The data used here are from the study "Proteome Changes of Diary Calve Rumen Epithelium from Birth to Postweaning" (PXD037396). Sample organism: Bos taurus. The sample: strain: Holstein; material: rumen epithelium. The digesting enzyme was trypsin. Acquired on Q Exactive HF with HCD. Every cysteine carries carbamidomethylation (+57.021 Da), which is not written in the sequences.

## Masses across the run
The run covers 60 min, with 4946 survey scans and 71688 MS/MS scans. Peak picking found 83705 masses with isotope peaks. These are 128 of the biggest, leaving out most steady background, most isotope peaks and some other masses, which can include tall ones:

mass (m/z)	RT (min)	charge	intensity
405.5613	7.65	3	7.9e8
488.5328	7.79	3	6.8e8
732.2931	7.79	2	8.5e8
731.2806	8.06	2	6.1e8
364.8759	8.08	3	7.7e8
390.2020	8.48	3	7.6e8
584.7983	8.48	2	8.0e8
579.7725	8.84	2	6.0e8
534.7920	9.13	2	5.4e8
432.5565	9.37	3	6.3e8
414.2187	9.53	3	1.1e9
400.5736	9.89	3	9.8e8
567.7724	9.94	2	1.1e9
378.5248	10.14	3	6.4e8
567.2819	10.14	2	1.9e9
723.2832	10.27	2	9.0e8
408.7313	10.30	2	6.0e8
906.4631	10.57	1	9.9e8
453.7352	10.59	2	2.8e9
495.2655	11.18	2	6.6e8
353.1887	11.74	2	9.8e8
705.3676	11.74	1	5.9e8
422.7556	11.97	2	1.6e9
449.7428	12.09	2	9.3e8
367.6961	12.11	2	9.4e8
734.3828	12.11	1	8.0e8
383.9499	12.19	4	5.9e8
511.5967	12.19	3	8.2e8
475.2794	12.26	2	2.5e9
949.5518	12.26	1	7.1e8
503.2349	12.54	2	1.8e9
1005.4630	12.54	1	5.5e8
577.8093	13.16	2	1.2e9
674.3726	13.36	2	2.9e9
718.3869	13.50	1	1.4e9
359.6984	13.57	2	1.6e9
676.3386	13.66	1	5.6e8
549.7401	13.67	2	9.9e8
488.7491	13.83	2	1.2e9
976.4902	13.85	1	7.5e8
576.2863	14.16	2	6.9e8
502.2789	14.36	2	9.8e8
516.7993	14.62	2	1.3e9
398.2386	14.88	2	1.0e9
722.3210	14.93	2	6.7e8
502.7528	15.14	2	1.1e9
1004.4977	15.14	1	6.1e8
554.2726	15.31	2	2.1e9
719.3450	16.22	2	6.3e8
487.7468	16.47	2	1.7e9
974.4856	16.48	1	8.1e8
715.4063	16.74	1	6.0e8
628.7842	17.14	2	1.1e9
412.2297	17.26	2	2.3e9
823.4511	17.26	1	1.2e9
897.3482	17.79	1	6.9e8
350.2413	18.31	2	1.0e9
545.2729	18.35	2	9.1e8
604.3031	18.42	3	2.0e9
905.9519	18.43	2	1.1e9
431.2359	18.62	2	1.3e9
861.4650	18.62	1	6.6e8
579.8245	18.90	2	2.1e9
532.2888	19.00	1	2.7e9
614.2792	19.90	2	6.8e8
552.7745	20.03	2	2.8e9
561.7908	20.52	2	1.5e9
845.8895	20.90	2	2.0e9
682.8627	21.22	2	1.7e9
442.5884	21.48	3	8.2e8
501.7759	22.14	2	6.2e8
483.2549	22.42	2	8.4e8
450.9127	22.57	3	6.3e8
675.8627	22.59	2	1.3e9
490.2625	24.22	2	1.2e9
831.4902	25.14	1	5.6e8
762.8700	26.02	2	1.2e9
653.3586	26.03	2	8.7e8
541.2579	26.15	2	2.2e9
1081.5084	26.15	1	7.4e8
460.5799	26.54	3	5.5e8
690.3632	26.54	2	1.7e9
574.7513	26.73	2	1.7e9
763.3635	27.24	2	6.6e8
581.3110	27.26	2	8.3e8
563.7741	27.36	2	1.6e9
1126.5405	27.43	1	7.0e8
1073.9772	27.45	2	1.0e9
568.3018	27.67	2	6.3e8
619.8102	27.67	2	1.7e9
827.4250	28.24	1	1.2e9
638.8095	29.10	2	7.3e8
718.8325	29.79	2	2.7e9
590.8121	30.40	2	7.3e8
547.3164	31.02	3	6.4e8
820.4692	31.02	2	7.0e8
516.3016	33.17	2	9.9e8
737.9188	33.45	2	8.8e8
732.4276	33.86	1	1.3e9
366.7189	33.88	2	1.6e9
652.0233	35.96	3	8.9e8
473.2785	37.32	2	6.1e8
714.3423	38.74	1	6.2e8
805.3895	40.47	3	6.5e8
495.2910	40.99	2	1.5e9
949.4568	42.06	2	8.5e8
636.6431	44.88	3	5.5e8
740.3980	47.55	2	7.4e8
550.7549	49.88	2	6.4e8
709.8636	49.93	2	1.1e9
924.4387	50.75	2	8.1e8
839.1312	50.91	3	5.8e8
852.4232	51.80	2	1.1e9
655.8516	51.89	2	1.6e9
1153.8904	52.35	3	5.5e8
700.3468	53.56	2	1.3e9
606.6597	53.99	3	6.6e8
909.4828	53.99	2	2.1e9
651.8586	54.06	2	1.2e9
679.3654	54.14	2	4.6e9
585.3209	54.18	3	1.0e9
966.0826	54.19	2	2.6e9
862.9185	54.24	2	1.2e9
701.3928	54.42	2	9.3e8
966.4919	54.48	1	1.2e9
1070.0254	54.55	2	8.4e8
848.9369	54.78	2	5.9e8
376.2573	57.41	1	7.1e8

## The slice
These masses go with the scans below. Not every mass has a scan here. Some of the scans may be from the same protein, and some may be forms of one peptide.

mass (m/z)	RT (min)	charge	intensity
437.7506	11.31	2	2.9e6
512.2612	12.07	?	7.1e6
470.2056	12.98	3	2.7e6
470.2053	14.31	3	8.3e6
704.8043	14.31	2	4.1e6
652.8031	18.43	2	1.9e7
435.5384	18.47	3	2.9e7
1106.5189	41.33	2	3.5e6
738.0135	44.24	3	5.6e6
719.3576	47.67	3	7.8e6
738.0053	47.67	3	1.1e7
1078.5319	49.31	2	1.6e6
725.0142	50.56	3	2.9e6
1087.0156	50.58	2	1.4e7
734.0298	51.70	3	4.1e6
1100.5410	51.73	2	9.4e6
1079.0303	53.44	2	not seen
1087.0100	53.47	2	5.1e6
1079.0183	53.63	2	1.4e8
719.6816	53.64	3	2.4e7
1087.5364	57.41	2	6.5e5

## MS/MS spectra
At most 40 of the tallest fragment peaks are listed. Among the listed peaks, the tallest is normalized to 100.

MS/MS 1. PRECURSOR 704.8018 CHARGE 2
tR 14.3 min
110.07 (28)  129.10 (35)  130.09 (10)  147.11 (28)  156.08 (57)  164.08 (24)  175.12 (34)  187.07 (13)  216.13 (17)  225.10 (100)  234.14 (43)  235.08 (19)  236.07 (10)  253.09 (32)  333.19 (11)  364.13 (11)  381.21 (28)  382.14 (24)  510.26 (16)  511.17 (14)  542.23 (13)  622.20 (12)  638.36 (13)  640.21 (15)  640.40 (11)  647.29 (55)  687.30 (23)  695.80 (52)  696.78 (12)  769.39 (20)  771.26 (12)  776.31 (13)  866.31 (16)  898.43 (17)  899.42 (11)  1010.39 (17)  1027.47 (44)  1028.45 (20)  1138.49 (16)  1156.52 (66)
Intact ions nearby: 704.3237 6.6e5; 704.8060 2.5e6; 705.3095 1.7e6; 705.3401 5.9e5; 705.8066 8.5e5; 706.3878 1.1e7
Best hit: N[Deamidated]HEEEMKEFSK
Chance of being right: 99%
Protein: IF rod domain-containing protein (KRT13, A0A3Q1LJB2)
Annotation: 147.11 = y1, 234.14 = y2, 381.21 = y3, 510.26 = y4, 769.39 = y6, 898.43 = y7, 1027.47 = y8, 1156.52 = y9, 647.29 = y10^2, 253.09 = b2, 382.14 = b3, 511.17 = b4, 640.21 = b5, 771.26 = b6, 129.10 = y1-H2O, 130.09 = y1-NH3, 216.13 = y2-H2O, 1138.49 = y9-H2O, 235.08 = b2-H2O, 236.07 = b2-NH3, 364.13 = b3-H2O, 1010.39 = b8-H2O, 225.10 = a2, 695.80 = prec-H2O^2, 110.07 = immonium H

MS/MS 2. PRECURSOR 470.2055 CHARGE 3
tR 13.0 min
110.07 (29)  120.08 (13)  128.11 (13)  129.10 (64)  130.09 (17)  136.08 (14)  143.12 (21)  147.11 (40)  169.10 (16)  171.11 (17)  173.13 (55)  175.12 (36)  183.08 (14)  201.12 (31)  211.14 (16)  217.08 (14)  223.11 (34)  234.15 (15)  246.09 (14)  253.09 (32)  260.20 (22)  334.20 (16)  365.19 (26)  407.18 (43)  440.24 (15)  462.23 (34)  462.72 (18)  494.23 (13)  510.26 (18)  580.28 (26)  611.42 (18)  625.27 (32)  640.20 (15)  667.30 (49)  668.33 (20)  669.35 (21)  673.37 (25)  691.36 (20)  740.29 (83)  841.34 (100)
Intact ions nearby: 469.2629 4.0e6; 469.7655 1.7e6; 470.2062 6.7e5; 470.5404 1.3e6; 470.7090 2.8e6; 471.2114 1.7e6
Same neutral mass as scan 1, in a different charge state. Recurring here: scan 1's b2, y1, y2 and y4.
Best hit: N[Deamidated]HEEEMKEFSK
Chance of being right: 70%
Other contenders: anything else - 30%
Protein: IF rod domain-containing protein (KRT13, A0A3Q1LJB2), if the peptide is right
Annotation: 147.11 = y1, 234.15 = y2, 510.26 = y4, 253.09 = b2, 129.10 = y1-H2O, 130.09 = y1-NH3, 110.07 = immonium H, 120.08 = immonium F

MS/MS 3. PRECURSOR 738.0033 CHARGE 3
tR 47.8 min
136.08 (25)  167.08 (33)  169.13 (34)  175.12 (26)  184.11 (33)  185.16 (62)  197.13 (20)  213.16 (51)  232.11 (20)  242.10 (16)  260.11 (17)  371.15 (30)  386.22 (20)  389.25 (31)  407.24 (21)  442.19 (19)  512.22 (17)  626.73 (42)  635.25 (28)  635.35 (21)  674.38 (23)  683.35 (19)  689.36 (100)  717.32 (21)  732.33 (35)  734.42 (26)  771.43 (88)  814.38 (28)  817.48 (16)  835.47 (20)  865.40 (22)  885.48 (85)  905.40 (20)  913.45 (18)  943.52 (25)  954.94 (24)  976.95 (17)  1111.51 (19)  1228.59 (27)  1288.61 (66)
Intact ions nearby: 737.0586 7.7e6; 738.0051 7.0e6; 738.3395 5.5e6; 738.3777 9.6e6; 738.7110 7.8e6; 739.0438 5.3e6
Best hit: QMVGQVNVEMDATPGIDLTR + a calcium ion in place of two protons (+37.947 Da) (site open)
Chance of being right: 40%
Other contenders: anything else - 60%
Protein: IF rod domain-containing protein (KRT13, A0A3Q1LJB2), if the peptide is right
Annotation: 175.12 = y1, 389.25 = y3, 674.38 = y6, 771.43 = y7, 386.22 = y7^2, 943.52 = y9, 976.95 = y18^2, 260.11 = b2, 242.10 = b2-H2O, 232.11 = a2, 732.33 = prec-NH3^3

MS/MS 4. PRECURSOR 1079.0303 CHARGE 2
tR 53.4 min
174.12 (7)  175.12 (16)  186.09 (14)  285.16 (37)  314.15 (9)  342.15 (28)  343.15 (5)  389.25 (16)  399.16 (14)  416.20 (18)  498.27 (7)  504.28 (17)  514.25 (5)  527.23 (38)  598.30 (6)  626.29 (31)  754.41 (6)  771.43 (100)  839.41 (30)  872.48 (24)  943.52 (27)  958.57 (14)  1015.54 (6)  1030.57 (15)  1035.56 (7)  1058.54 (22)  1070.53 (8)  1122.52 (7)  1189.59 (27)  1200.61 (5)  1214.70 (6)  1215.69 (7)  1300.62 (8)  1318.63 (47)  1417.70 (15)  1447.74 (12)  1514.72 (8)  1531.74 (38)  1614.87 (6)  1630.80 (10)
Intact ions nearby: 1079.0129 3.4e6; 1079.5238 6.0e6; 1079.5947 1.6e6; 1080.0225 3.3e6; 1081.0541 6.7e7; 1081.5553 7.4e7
Best hit: [Gln->pyro-Glu]-QMVGQVNVEMDATPGIDLTR
Chance of being right: 90%
Protein: IF rod domain-containing protein (KRT13, A0A3Q1LJB2)
Annotation: 175.12 = y1, 389.25 = y3, 504.28 = y4, 771.43 = y7, 872.48 = y8, 943.52 = y9, 1058.54 = y10, 1189.59 = y11, 1318.63 = y12, 1417.70 = y13, 1531.74 = y14, 1630.80 = y15, 342.15 = b3, 399.16 = b4, 527.23 = b5, 626.29 = b6, 839.41 = b8, 754.41 = y7-NH3, 1300.62 = y12-H2O, 1514.72 = y14-NH3, 314.15 = a3, 598.30 = a6, 186.09 = int(GQ), 285.16 = int(VGQ), 416.20 = int(MVGQ)

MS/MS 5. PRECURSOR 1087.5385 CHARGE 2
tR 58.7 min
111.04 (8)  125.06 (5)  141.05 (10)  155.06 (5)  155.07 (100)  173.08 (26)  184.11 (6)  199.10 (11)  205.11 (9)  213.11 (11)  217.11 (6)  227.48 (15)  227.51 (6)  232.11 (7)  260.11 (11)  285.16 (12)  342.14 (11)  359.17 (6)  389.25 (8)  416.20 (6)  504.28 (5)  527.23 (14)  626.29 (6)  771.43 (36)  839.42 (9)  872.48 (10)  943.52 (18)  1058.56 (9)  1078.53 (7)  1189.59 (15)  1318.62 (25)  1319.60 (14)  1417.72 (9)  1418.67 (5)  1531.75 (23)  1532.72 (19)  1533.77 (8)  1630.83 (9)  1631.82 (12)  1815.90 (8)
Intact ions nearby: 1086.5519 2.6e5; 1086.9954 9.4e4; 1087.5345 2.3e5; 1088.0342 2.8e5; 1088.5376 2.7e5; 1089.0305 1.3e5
Compared with scan 4, the neutral mass is about 17.02 Da heavier. Recurring here: scan 4's y8, y9, y10, y11, y12, y13, y14 and y15. Moved by the same mass: scan 4's b3 to 359.17.
Best hit: QMVGQVNVEMDATPGIDLTR
Chance of being right: 99%
Protein: IF rod domain-containing protein (KRT13, A0A3Q1LJB2)
Annotation: 389.25 = y3, 504.28 = y4, 771.43 = y7, 872.48 = y8, 943.52 = y9, 1058.56 = y10, 1189.59 = y11, 1318.62 = y12, 1417.72 = y13, 1531.75 = y14, 1630.83 = y15, 1815.90 = y17, 260.11 = b2, 359.17 = b3, 416.20 = b4, 342.14 = b3-NH3, 527.23 = b5-NH3, 626.29 = b6-NH3, 839.42 = b8-NH3, 232.11 = a2, 1078.53 = prec-H2O^2, 285.16 = int(VGQ), 1631.82 = y15+i

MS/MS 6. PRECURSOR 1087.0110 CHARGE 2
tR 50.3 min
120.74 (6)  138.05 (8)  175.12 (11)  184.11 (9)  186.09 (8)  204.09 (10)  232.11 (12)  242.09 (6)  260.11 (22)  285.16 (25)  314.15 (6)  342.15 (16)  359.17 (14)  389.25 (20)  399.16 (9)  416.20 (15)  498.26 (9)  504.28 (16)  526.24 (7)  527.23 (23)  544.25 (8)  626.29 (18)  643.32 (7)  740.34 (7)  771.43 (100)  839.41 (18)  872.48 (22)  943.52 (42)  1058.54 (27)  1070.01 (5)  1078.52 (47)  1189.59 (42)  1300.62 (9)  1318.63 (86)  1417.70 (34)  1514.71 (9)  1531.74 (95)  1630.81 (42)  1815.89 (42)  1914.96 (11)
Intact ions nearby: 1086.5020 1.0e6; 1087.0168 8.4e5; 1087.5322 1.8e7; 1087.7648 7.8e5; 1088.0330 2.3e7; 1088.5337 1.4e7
Relative to scan 4, the neutral mass is about 15.96 Da heavier. Shared peaks include that scan's y8, y9, y10, y11, y12, y13, y14 and y15.
Best hit: [Gln->pyro-Glu]-QM[Oxidation]VGQVNVEMDATPGIDLTR
Chance of being right: 99%
Protein: IF rod domain-containing protein (KRT13, A0A3Q1LJB2)
Annotation: 175.12 = y1, 389.25 = y3, 504.28 = y4, 771.43 = y7, 872.48 = y8, 943.52 = y9, 1058.54 = y10, 1189.59 = y11, 1318.63 = y12, 1417.70 = y13, 1531.74 = y14, 1630.81 = y15, 1815.89 = y17, 1914.96 = y18, 1300.62 = y12-H2O, 1514.71 = y14-NH3, 285.16 = int(VGQ)

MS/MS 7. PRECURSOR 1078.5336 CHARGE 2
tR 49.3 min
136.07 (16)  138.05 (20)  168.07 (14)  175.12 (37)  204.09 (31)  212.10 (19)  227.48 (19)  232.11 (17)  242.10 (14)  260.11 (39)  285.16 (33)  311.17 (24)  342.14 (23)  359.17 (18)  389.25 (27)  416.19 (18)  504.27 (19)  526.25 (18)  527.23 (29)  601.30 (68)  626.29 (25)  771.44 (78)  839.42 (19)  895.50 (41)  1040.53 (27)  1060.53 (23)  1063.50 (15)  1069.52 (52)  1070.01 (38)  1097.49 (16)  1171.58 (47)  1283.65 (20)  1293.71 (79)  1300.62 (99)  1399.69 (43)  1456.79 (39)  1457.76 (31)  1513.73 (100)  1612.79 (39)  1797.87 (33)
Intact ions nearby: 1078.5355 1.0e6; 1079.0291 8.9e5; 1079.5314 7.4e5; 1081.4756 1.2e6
Against scan 5, the neutral mass is about 18.01 Da lighter. The peaks in common include scan 5's b2, b3, b4, y3, y4 and y7. Moved by the same mass: that scan's y10 to 1040.53, y11 to 1171.58, y12 to 1300.62, y13 to 1399.69, y14 to 1513.73.
Best hit: QMVGQVNVEMDAT[Dehydrated]PGIDLTR
Chance of being right: 50%
Other contenders: QMVGQVNVEMD[Dehydrated]ATPGIDLTR - 40%
The peaks do not settle the modification site.
Protein: IF rod domain-containing protein (KRT13, A0A3Q1LJB2)
Annotation for the leading candidate: 175.12 = y1, 389.25 = y3, 504.27 = y4, 771.44 = y7, 1040.53 = y10, 1171.58 = y11, 1300.62 = y12, 1399.69 = y13, 1513.73 = y14, 1612.79 = y15, 1797.87 = y17, 260.11 = b2, 359.17 = b3, 416.19 = b4, 242.10 = b2-H2O, 342.14 = b3-NH3, 526.25 = b5-H2O, 527.23 = b5-NH3, 626.29 = b6-NH3, 839.42 = b8-NH3, 232.11 = a2, 1069.52 = prec-H2O^2, 1070.01 = prec-NH3^2, 285.16 = int(VGQ)

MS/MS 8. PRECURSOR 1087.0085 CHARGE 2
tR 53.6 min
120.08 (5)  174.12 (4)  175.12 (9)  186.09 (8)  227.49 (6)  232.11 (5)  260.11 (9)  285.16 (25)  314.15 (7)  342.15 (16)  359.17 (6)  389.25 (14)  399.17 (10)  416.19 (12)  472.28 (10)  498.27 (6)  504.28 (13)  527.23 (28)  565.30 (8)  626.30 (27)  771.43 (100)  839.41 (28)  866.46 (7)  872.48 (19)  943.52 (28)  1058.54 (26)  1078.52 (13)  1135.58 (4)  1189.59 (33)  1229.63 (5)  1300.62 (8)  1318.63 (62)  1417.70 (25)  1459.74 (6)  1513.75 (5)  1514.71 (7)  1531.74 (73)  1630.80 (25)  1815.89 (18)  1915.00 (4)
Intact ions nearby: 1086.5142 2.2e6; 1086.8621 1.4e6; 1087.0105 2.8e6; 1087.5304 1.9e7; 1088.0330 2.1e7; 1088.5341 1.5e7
Same precursor as scan 6, but 3 min later. The peaks in common include scan 6's y9, y10, y11, y12, y13, y14, y15 and y17.
Best hit: [Gln->pyro-Glu]-QM[Oxidation]VGQVNVEMDATPGIDLTR
Chance of being right: 90%
Protein: IF rod domain-containing protein (KRT13, A0A3Q1LJB2)
Annotation: 175.12 = y1, 389.25 = y3, 504.28 = y4, 771.43 = y7, 872.48 = y8, 943.52 = y9, 1058.54 = y10, 1189.59 = y11, 1318.63 = y12, 1417.70 = y13, 1531.74 = y14, 1630.80 = y15, 1815.89 = y17, 1300.62 = y12-H2O, 1514.71 = y14-NH3, 186.09 = int(GQ), 285.16 = int(VGQ)

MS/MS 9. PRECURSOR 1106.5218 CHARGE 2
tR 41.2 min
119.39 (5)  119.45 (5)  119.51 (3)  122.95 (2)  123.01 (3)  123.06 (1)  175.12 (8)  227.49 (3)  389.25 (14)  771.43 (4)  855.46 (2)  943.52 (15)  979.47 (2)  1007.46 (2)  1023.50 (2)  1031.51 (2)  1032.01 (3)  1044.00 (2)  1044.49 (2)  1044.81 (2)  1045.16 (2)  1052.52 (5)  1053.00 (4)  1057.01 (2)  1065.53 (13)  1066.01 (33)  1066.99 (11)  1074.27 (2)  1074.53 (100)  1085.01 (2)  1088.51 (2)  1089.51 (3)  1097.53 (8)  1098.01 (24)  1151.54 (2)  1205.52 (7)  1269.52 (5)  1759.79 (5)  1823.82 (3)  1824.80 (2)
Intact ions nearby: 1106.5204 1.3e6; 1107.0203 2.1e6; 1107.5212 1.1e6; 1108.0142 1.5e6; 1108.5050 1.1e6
Best hit: QMVGQVNVEM[Oxidation]DATPGIDLTR, carrying a sodium ion in place of a proton (+21.982 Da) at an undetermined site
Chance of being right: 40%
Other contenders: anything else - 60%
Protein: IF rod domain-containing protein (KRT13, A0A3Q1LJB2), if the peptide is right
Annotation: 175.12 = y1, 389.25 = y3, 771.43 = y7, 943.52 = y9, 1007.46 = b9, 1269.52 = b11, 1823.82 = b17, 855.46 = y8-NH3, 1205.52 = b11-CH4SO, 1759.79 = b17-CH4SO, 1074.53 = prec-CH4SO^2, 1097.53 = prec-H2O^2, 1098.01 = prec-NH3^2

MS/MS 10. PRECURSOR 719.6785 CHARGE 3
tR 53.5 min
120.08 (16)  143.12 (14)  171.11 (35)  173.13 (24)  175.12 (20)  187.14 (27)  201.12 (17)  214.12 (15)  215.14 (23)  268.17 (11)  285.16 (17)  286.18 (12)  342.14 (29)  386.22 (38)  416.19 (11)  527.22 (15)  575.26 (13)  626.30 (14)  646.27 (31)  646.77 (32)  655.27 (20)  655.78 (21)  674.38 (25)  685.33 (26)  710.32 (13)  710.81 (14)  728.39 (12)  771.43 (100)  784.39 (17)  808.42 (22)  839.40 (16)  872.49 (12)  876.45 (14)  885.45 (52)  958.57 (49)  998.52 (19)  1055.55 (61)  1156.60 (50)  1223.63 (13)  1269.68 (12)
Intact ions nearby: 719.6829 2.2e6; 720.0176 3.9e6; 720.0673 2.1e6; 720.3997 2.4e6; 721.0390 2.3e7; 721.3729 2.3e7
The same neutral mass as scan 4, in a different charge state and at about the same time. Shared peaks include that scan's b3, b5, b6, b8, y1, y7 and y8.
Best hit: [Gln->pyro-Glu]-QMVGQVNVEMDATPGIDLTR
Chance of being right: 90%
Protein: IF rod domain-containing protein (KRT13, A0A3Q1LJB2)
Annotation: 175.12 = y1, 674.38 = y6, 771.43 = y7, 386.22 = y7^2, 872.49 = y8, 342.14 = b3, 527.22 = b5, 626.30 = b6, 839.40 = b8, 268.17 = int(PGI), 285.16 = int(VGQ)
Probable second peptide in the scan: VALTGLTVAEYFR [z=2] - 171.11 = b2, 685.33 = y5, 784.39 = y6, 885.45 = y7, 998.52 = y8, 1055.55 = y9, 1156.60 = y10, 1269.68 = y11

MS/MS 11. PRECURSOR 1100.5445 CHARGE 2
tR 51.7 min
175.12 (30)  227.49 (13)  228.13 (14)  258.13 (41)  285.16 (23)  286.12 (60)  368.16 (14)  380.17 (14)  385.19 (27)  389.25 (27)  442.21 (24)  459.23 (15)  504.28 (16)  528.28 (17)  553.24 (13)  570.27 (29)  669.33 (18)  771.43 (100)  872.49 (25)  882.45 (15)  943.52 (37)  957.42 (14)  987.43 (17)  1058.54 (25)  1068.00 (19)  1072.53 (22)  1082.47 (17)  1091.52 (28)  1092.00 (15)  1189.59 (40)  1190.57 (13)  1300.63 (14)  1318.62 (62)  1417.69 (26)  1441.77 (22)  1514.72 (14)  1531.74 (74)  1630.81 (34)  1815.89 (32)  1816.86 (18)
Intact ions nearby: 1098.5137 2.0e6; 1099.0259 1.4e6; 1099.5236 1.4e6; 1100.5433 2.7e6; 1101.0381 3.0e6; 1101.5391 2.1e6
Against scan 5, this peptide measures about 26.01 Da heavier. The peaks in common include that scan's y8, y9, y10, y11, y12, y14, y15 and y17. Moved by the same mass: scan 5's b2 to 286.12, b3 to 385.19, b4 to 442.21.
Best hit: [Delta:H(2)C(2)]-QMVGQVNVEMDATPGIDLTR
Chance of being right: 90%
Protein: IF rod domain-containing protein (KRT13, A0A3Q1LJB2)
Annotation: 175.12 = y1, 389.25 = y3, 504.28 = y4, 771.43 = y7, 872.49 = y8, 943.52 = y9, 1058.54 = y10, 1189.59 = y11, 1318.62 = y12, 1417.69 = y13, 1531.74 = y14, 1630.81 = y15, 1815.89 = y17, 286.12 = b2, 385.19 = b3, 442.21 = b4, 570.27 = b5, 669.33 = b6, 882.45 = b8, 1300.63 = y12-H2O, 1514.72 = y14-NH3, 368.16 = b3-NH3, 553.24 = b5-NH3, 258.13 = a2, 228.13 = int(QV), 285.16 = int(VGQ)

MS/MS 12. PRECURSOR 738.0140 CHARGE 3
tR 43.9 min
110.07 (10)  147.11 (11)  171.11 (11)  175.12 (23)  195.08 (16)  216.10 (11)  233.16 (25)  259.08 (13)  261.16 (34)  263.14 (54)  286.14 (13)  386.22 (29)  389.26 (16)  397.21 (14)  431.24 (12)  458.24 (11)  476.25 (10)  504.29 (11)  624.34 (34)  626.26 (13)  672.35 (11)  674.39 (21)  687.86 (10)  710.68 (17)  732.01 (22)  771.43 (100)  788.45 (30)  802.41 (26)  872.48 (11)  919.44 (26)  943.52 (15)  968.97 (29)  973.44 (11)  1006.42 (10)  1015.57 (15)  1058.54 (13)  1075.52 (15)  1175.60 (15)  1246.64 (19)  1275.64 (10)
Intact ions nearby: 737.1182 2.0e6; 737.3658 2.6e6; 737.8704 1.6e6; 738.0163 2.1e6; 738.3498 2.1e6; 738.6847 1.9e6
Against scan 5, this peptide measures about 37.96 Da heavier. Recurring here: that scan's y3, y4, y7, y8, y9 and y10.
Best hit: QM[Oxidation]VGQVNVEMDATPGIDLTR + a sodium ion in place of a proton (+21.982 Da) (site open)
Chance of being right: 90%
Protein: IF rod domain-containing protein (KRT13, A0A3Q1LJB2)
Annotation: 175.12 = y1, 389.26 = y3, 504.29 = y4, 674.39 = y6, 771.43 = y7, 386.22 = y7^2, 872.48 = y8, 943.52 = y9, 1058.54 = y10, 919.44 = y17^2, 968.97 = y18^2, 259.08 = b2-NH3, 1006.42 = b9-NH3, 732.01 = prec-H2O^3, 171.11 = int(GI), 286.14 = int(GID)

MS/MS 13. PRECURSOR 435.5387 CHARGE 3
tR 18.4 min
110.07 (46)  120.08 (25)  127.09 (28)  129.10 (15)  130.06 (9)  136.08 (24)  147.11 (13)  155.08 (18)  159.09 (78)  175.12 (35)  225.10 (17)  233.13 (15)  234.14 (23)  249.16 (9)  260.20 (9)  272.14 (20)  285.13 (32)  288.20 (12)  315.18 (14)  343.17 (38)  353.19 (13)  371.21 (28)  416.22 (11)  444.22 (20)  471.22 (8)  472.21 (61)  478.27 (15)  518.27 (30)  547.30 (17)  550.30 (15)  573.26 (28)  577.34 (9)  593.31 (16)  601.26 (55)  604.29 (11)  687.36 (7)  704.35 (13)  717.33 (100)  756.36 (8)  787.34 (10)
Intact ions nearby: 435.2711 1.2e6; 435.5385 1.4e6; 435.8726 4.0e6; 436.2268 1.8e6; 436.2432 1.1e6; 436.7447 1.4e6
Best hit: RDAEEWFHSK
Chance of being right: 99%
Protein: IF rod domain-containing protein (KRT13, A0A3Q1LJB2)
Annotation: 147.11 = y1, 234.14 = y2, 371.21 = y3, 518.27 = y4, 704.35 = y5, 272.14 = b2, 343.17 = b3, 472.21 = b4, 601.26 = b5, 787.34 = b6, 129.10 = y1-H2O, 353.19 = y3-H2O, 315.18 = a3, 444.22 = a4, 573.26 = a5, 225.10 = int(HS), 285.13 = int(FH), 471.22 = int(WFH), 110.07 = immonium H, 120.08 = immonium F, 159.09 = immonium W

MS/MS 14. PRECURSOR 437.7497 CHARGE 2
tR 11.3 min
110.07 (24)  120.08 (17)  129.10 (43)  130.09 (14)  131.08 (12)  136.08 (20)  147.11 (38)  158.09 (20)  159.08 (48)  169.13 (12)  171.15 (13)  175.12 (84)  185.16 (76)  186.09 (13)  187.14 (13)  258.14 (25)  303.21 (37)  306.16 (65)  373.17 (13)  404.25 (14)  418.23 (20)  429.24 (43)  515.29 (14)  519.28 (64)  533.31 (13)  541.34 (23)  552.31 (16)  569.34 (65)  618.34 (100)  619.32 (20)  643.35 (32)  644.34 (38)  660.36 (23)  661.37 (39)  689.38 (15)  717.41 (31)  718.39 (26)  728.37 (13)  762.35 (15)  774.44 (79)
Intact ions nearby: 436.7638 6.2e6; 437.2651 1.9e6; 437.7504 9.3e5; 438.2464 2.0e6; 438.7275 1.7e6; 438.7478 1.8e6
Best hit: RVLAEMR
Chance of being right: 95%
Protein: IF rod domain-containing protein (KRT13, A0A3Q1LJB2)
Annotation: 175.12 = y1, 306.16 = y2, 619.32 = y5, 718.39 = y6, 569.34 = b5, 158.09 = y1-NH3, 552.31 = b5-NH3, 541.34 = a5, 429.24 = prec-NH3^2

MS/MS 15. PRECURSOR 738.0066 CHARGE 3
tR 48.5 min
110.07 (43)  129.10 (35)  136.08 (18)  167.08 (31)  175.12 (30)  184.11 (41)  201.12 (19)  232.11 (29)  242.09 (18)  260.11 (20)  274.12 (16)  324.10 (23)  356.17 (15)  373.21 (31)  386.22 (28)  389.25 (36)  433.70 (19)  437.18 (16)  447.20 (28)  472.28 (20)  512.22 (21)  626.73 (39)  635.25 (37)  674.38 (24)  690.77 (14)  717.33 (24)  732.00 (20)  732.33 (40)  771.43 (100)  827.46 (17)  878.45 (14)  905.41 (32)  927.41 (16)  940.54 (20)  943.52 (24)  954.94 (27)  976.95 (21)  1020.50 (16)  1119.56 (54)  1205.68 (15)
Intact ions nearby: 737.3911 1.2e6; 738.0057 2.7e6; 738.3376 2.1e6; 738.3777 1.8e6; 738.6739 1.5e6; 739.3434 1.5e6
Best hit: QMVGQVNVEMDATPGIDLTR + a potassium ion in place of a proton (+37.956 Da) (site open)
Chance of being right: 40%
Other contenders: anything else - 60%
Protein: IF rod domain-containing protein (KRT13, A0A3Q1LJB2), if the peptide is right
Annotation: 175.12 = y1, 389.25 = y3, 674.38 = y6, 771.43 = y7, 386.22 = y7^2, 943.52 = y9, 927.41 = y17^2, 976.95 = y18^2, 260.11 = b2, 242.09 = b2-H2O, 232.11 = a2, 732.00 = prec-H2O^3, 732.33 = prec-NH3^3

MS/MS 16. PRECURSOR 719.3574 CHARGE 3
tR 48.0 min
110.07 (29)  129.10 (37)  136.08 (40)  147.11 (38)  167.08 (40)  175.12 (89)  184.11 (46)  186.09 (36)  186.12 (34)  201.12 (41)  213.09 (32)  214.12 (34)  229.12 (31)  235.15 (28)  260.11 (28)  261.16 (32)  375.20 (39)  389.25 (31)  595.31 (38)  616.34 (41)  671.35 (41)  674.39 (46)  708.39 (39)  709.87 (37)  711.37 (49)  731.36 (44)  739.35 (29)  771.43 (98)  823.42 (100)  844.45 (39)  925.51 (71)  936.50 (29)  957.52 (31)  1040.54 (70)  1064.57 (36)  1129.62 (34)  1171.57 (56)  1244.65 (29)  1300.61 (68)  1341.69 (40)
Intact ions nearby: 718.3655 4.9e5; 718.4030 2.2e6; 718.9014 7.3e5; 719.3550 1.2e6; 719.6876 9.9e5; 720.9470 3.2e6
Best hit: QMVGQVNVEMDAT[Dehydrated]PGIDLTR
Chance of being right: 40%
Other contenders: anything else - 60%
Protein: IF rod domain-containing protein (KRT13, A0A3Q1LJB2), if the peptide is right
Annotation: 175.12 = y1, 389.25 = y3, 674.39 = y6, 771.43 = y7, 925.51 = y9, 1040.54 = y10, 1171.57 = y11, 1300.61 = y12, 260.11 = b2, 186.12 = y3-H2O^2, 739.35 = b7-H2O

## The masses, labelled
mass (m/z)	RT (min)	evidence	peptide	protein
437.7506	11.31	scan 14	RVLAEMR	KRT13
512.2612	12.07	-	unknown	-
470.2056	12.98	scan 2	N[Deamidated]HEEEMKEFSK (uncertain)	KRT13, if the peptide is right
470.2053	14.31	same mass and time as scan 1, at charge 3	N[Deamidated]HEEEMKEFSK	KRT13
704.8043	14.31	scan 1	N[Deamidated]HEEEMKEFSK	KRT13
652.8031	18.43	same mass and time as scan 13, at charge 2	RDAEEWFHSK	KRT13
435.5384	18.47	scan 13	RDAEEWFHSK	KRT13
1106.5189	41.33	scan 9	QMVGQVNVEM[Oxidation]DATPGIDLTR + a sodium ion in place of a proton (+21.982 Da) (site open) (only a guess)	KRT13, if the peptide is right
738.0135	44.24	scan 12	QM[Oxidation]VGQVNVEMDATPGIDLTR + a sodium ion in place of a proton (+21.982 Da) (site open)	KRT13
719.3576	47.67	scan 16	QMVGQVNVEMDAT[Dehydrated]PGIDLTR (only a guess)	KRT13, if the peptide is right
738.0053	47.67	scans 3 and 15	QMVGQVNVEMDATPGIDLTR and a calcium ion in place of two protons (+37.947 Da), position not fixed by the fragments (only a guess)	KRT13, if the peptide is right
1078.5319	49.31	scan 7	QMVGQVNVEMDAT[Dehydrated]PGIDLTR (site uncertain)	KRT13
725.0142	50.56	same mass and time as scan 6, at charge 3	[Gln->pyro-Glu]-QM[Oxidation]VGQVNVEMDATPGIDLTR	KRT13
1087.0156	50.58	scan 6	[Gln->pyro-Glu]-QM[Oxidation]VGQVNVEMDATPGIDLTR	KRT13
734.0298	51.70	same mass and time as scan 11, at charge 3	[Delta:H(2)C(2)]-QMVGQVNVEMDATPGIDLTR	KRT13
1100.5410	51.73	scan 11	[Delta:H(2)C(2)]-QMVGQVNVEMDATPGIDLTR	KRT13
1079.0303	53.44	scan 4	[Gln->pyro-Glu]-QMVGQVNVEMDATPGIDLTR	KRT13
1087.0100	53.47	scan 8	[Gln->pyro-Glu]-QM[Oxidation]VGQVNVEMDATPGIDLTR	KRT13
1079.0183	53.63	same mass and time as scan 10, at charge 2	[Gln->pyro-Glu]-QMVGQVNVEMDATPGIDLTR	KRT13
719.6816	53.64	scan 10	[Gln->pyro-Glu]-QMVGQVNVEMDATPGIDLTR	KRT13
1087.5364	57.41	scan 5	QMVGQVNVEMDATPGIDLTR	KRT13

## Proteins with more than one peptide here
- Scans 1, 4, 5, 6, 7, 8, 10, 11, 12, 13 and 14: 4 peptides of IF rod domain-containing protein (KRT13, A0A3Q1LJB2). These scans cover residues 238-274 and 286-295 of its 415 residues. Scans 2, 3, 9, 15 and 16 may belong here too.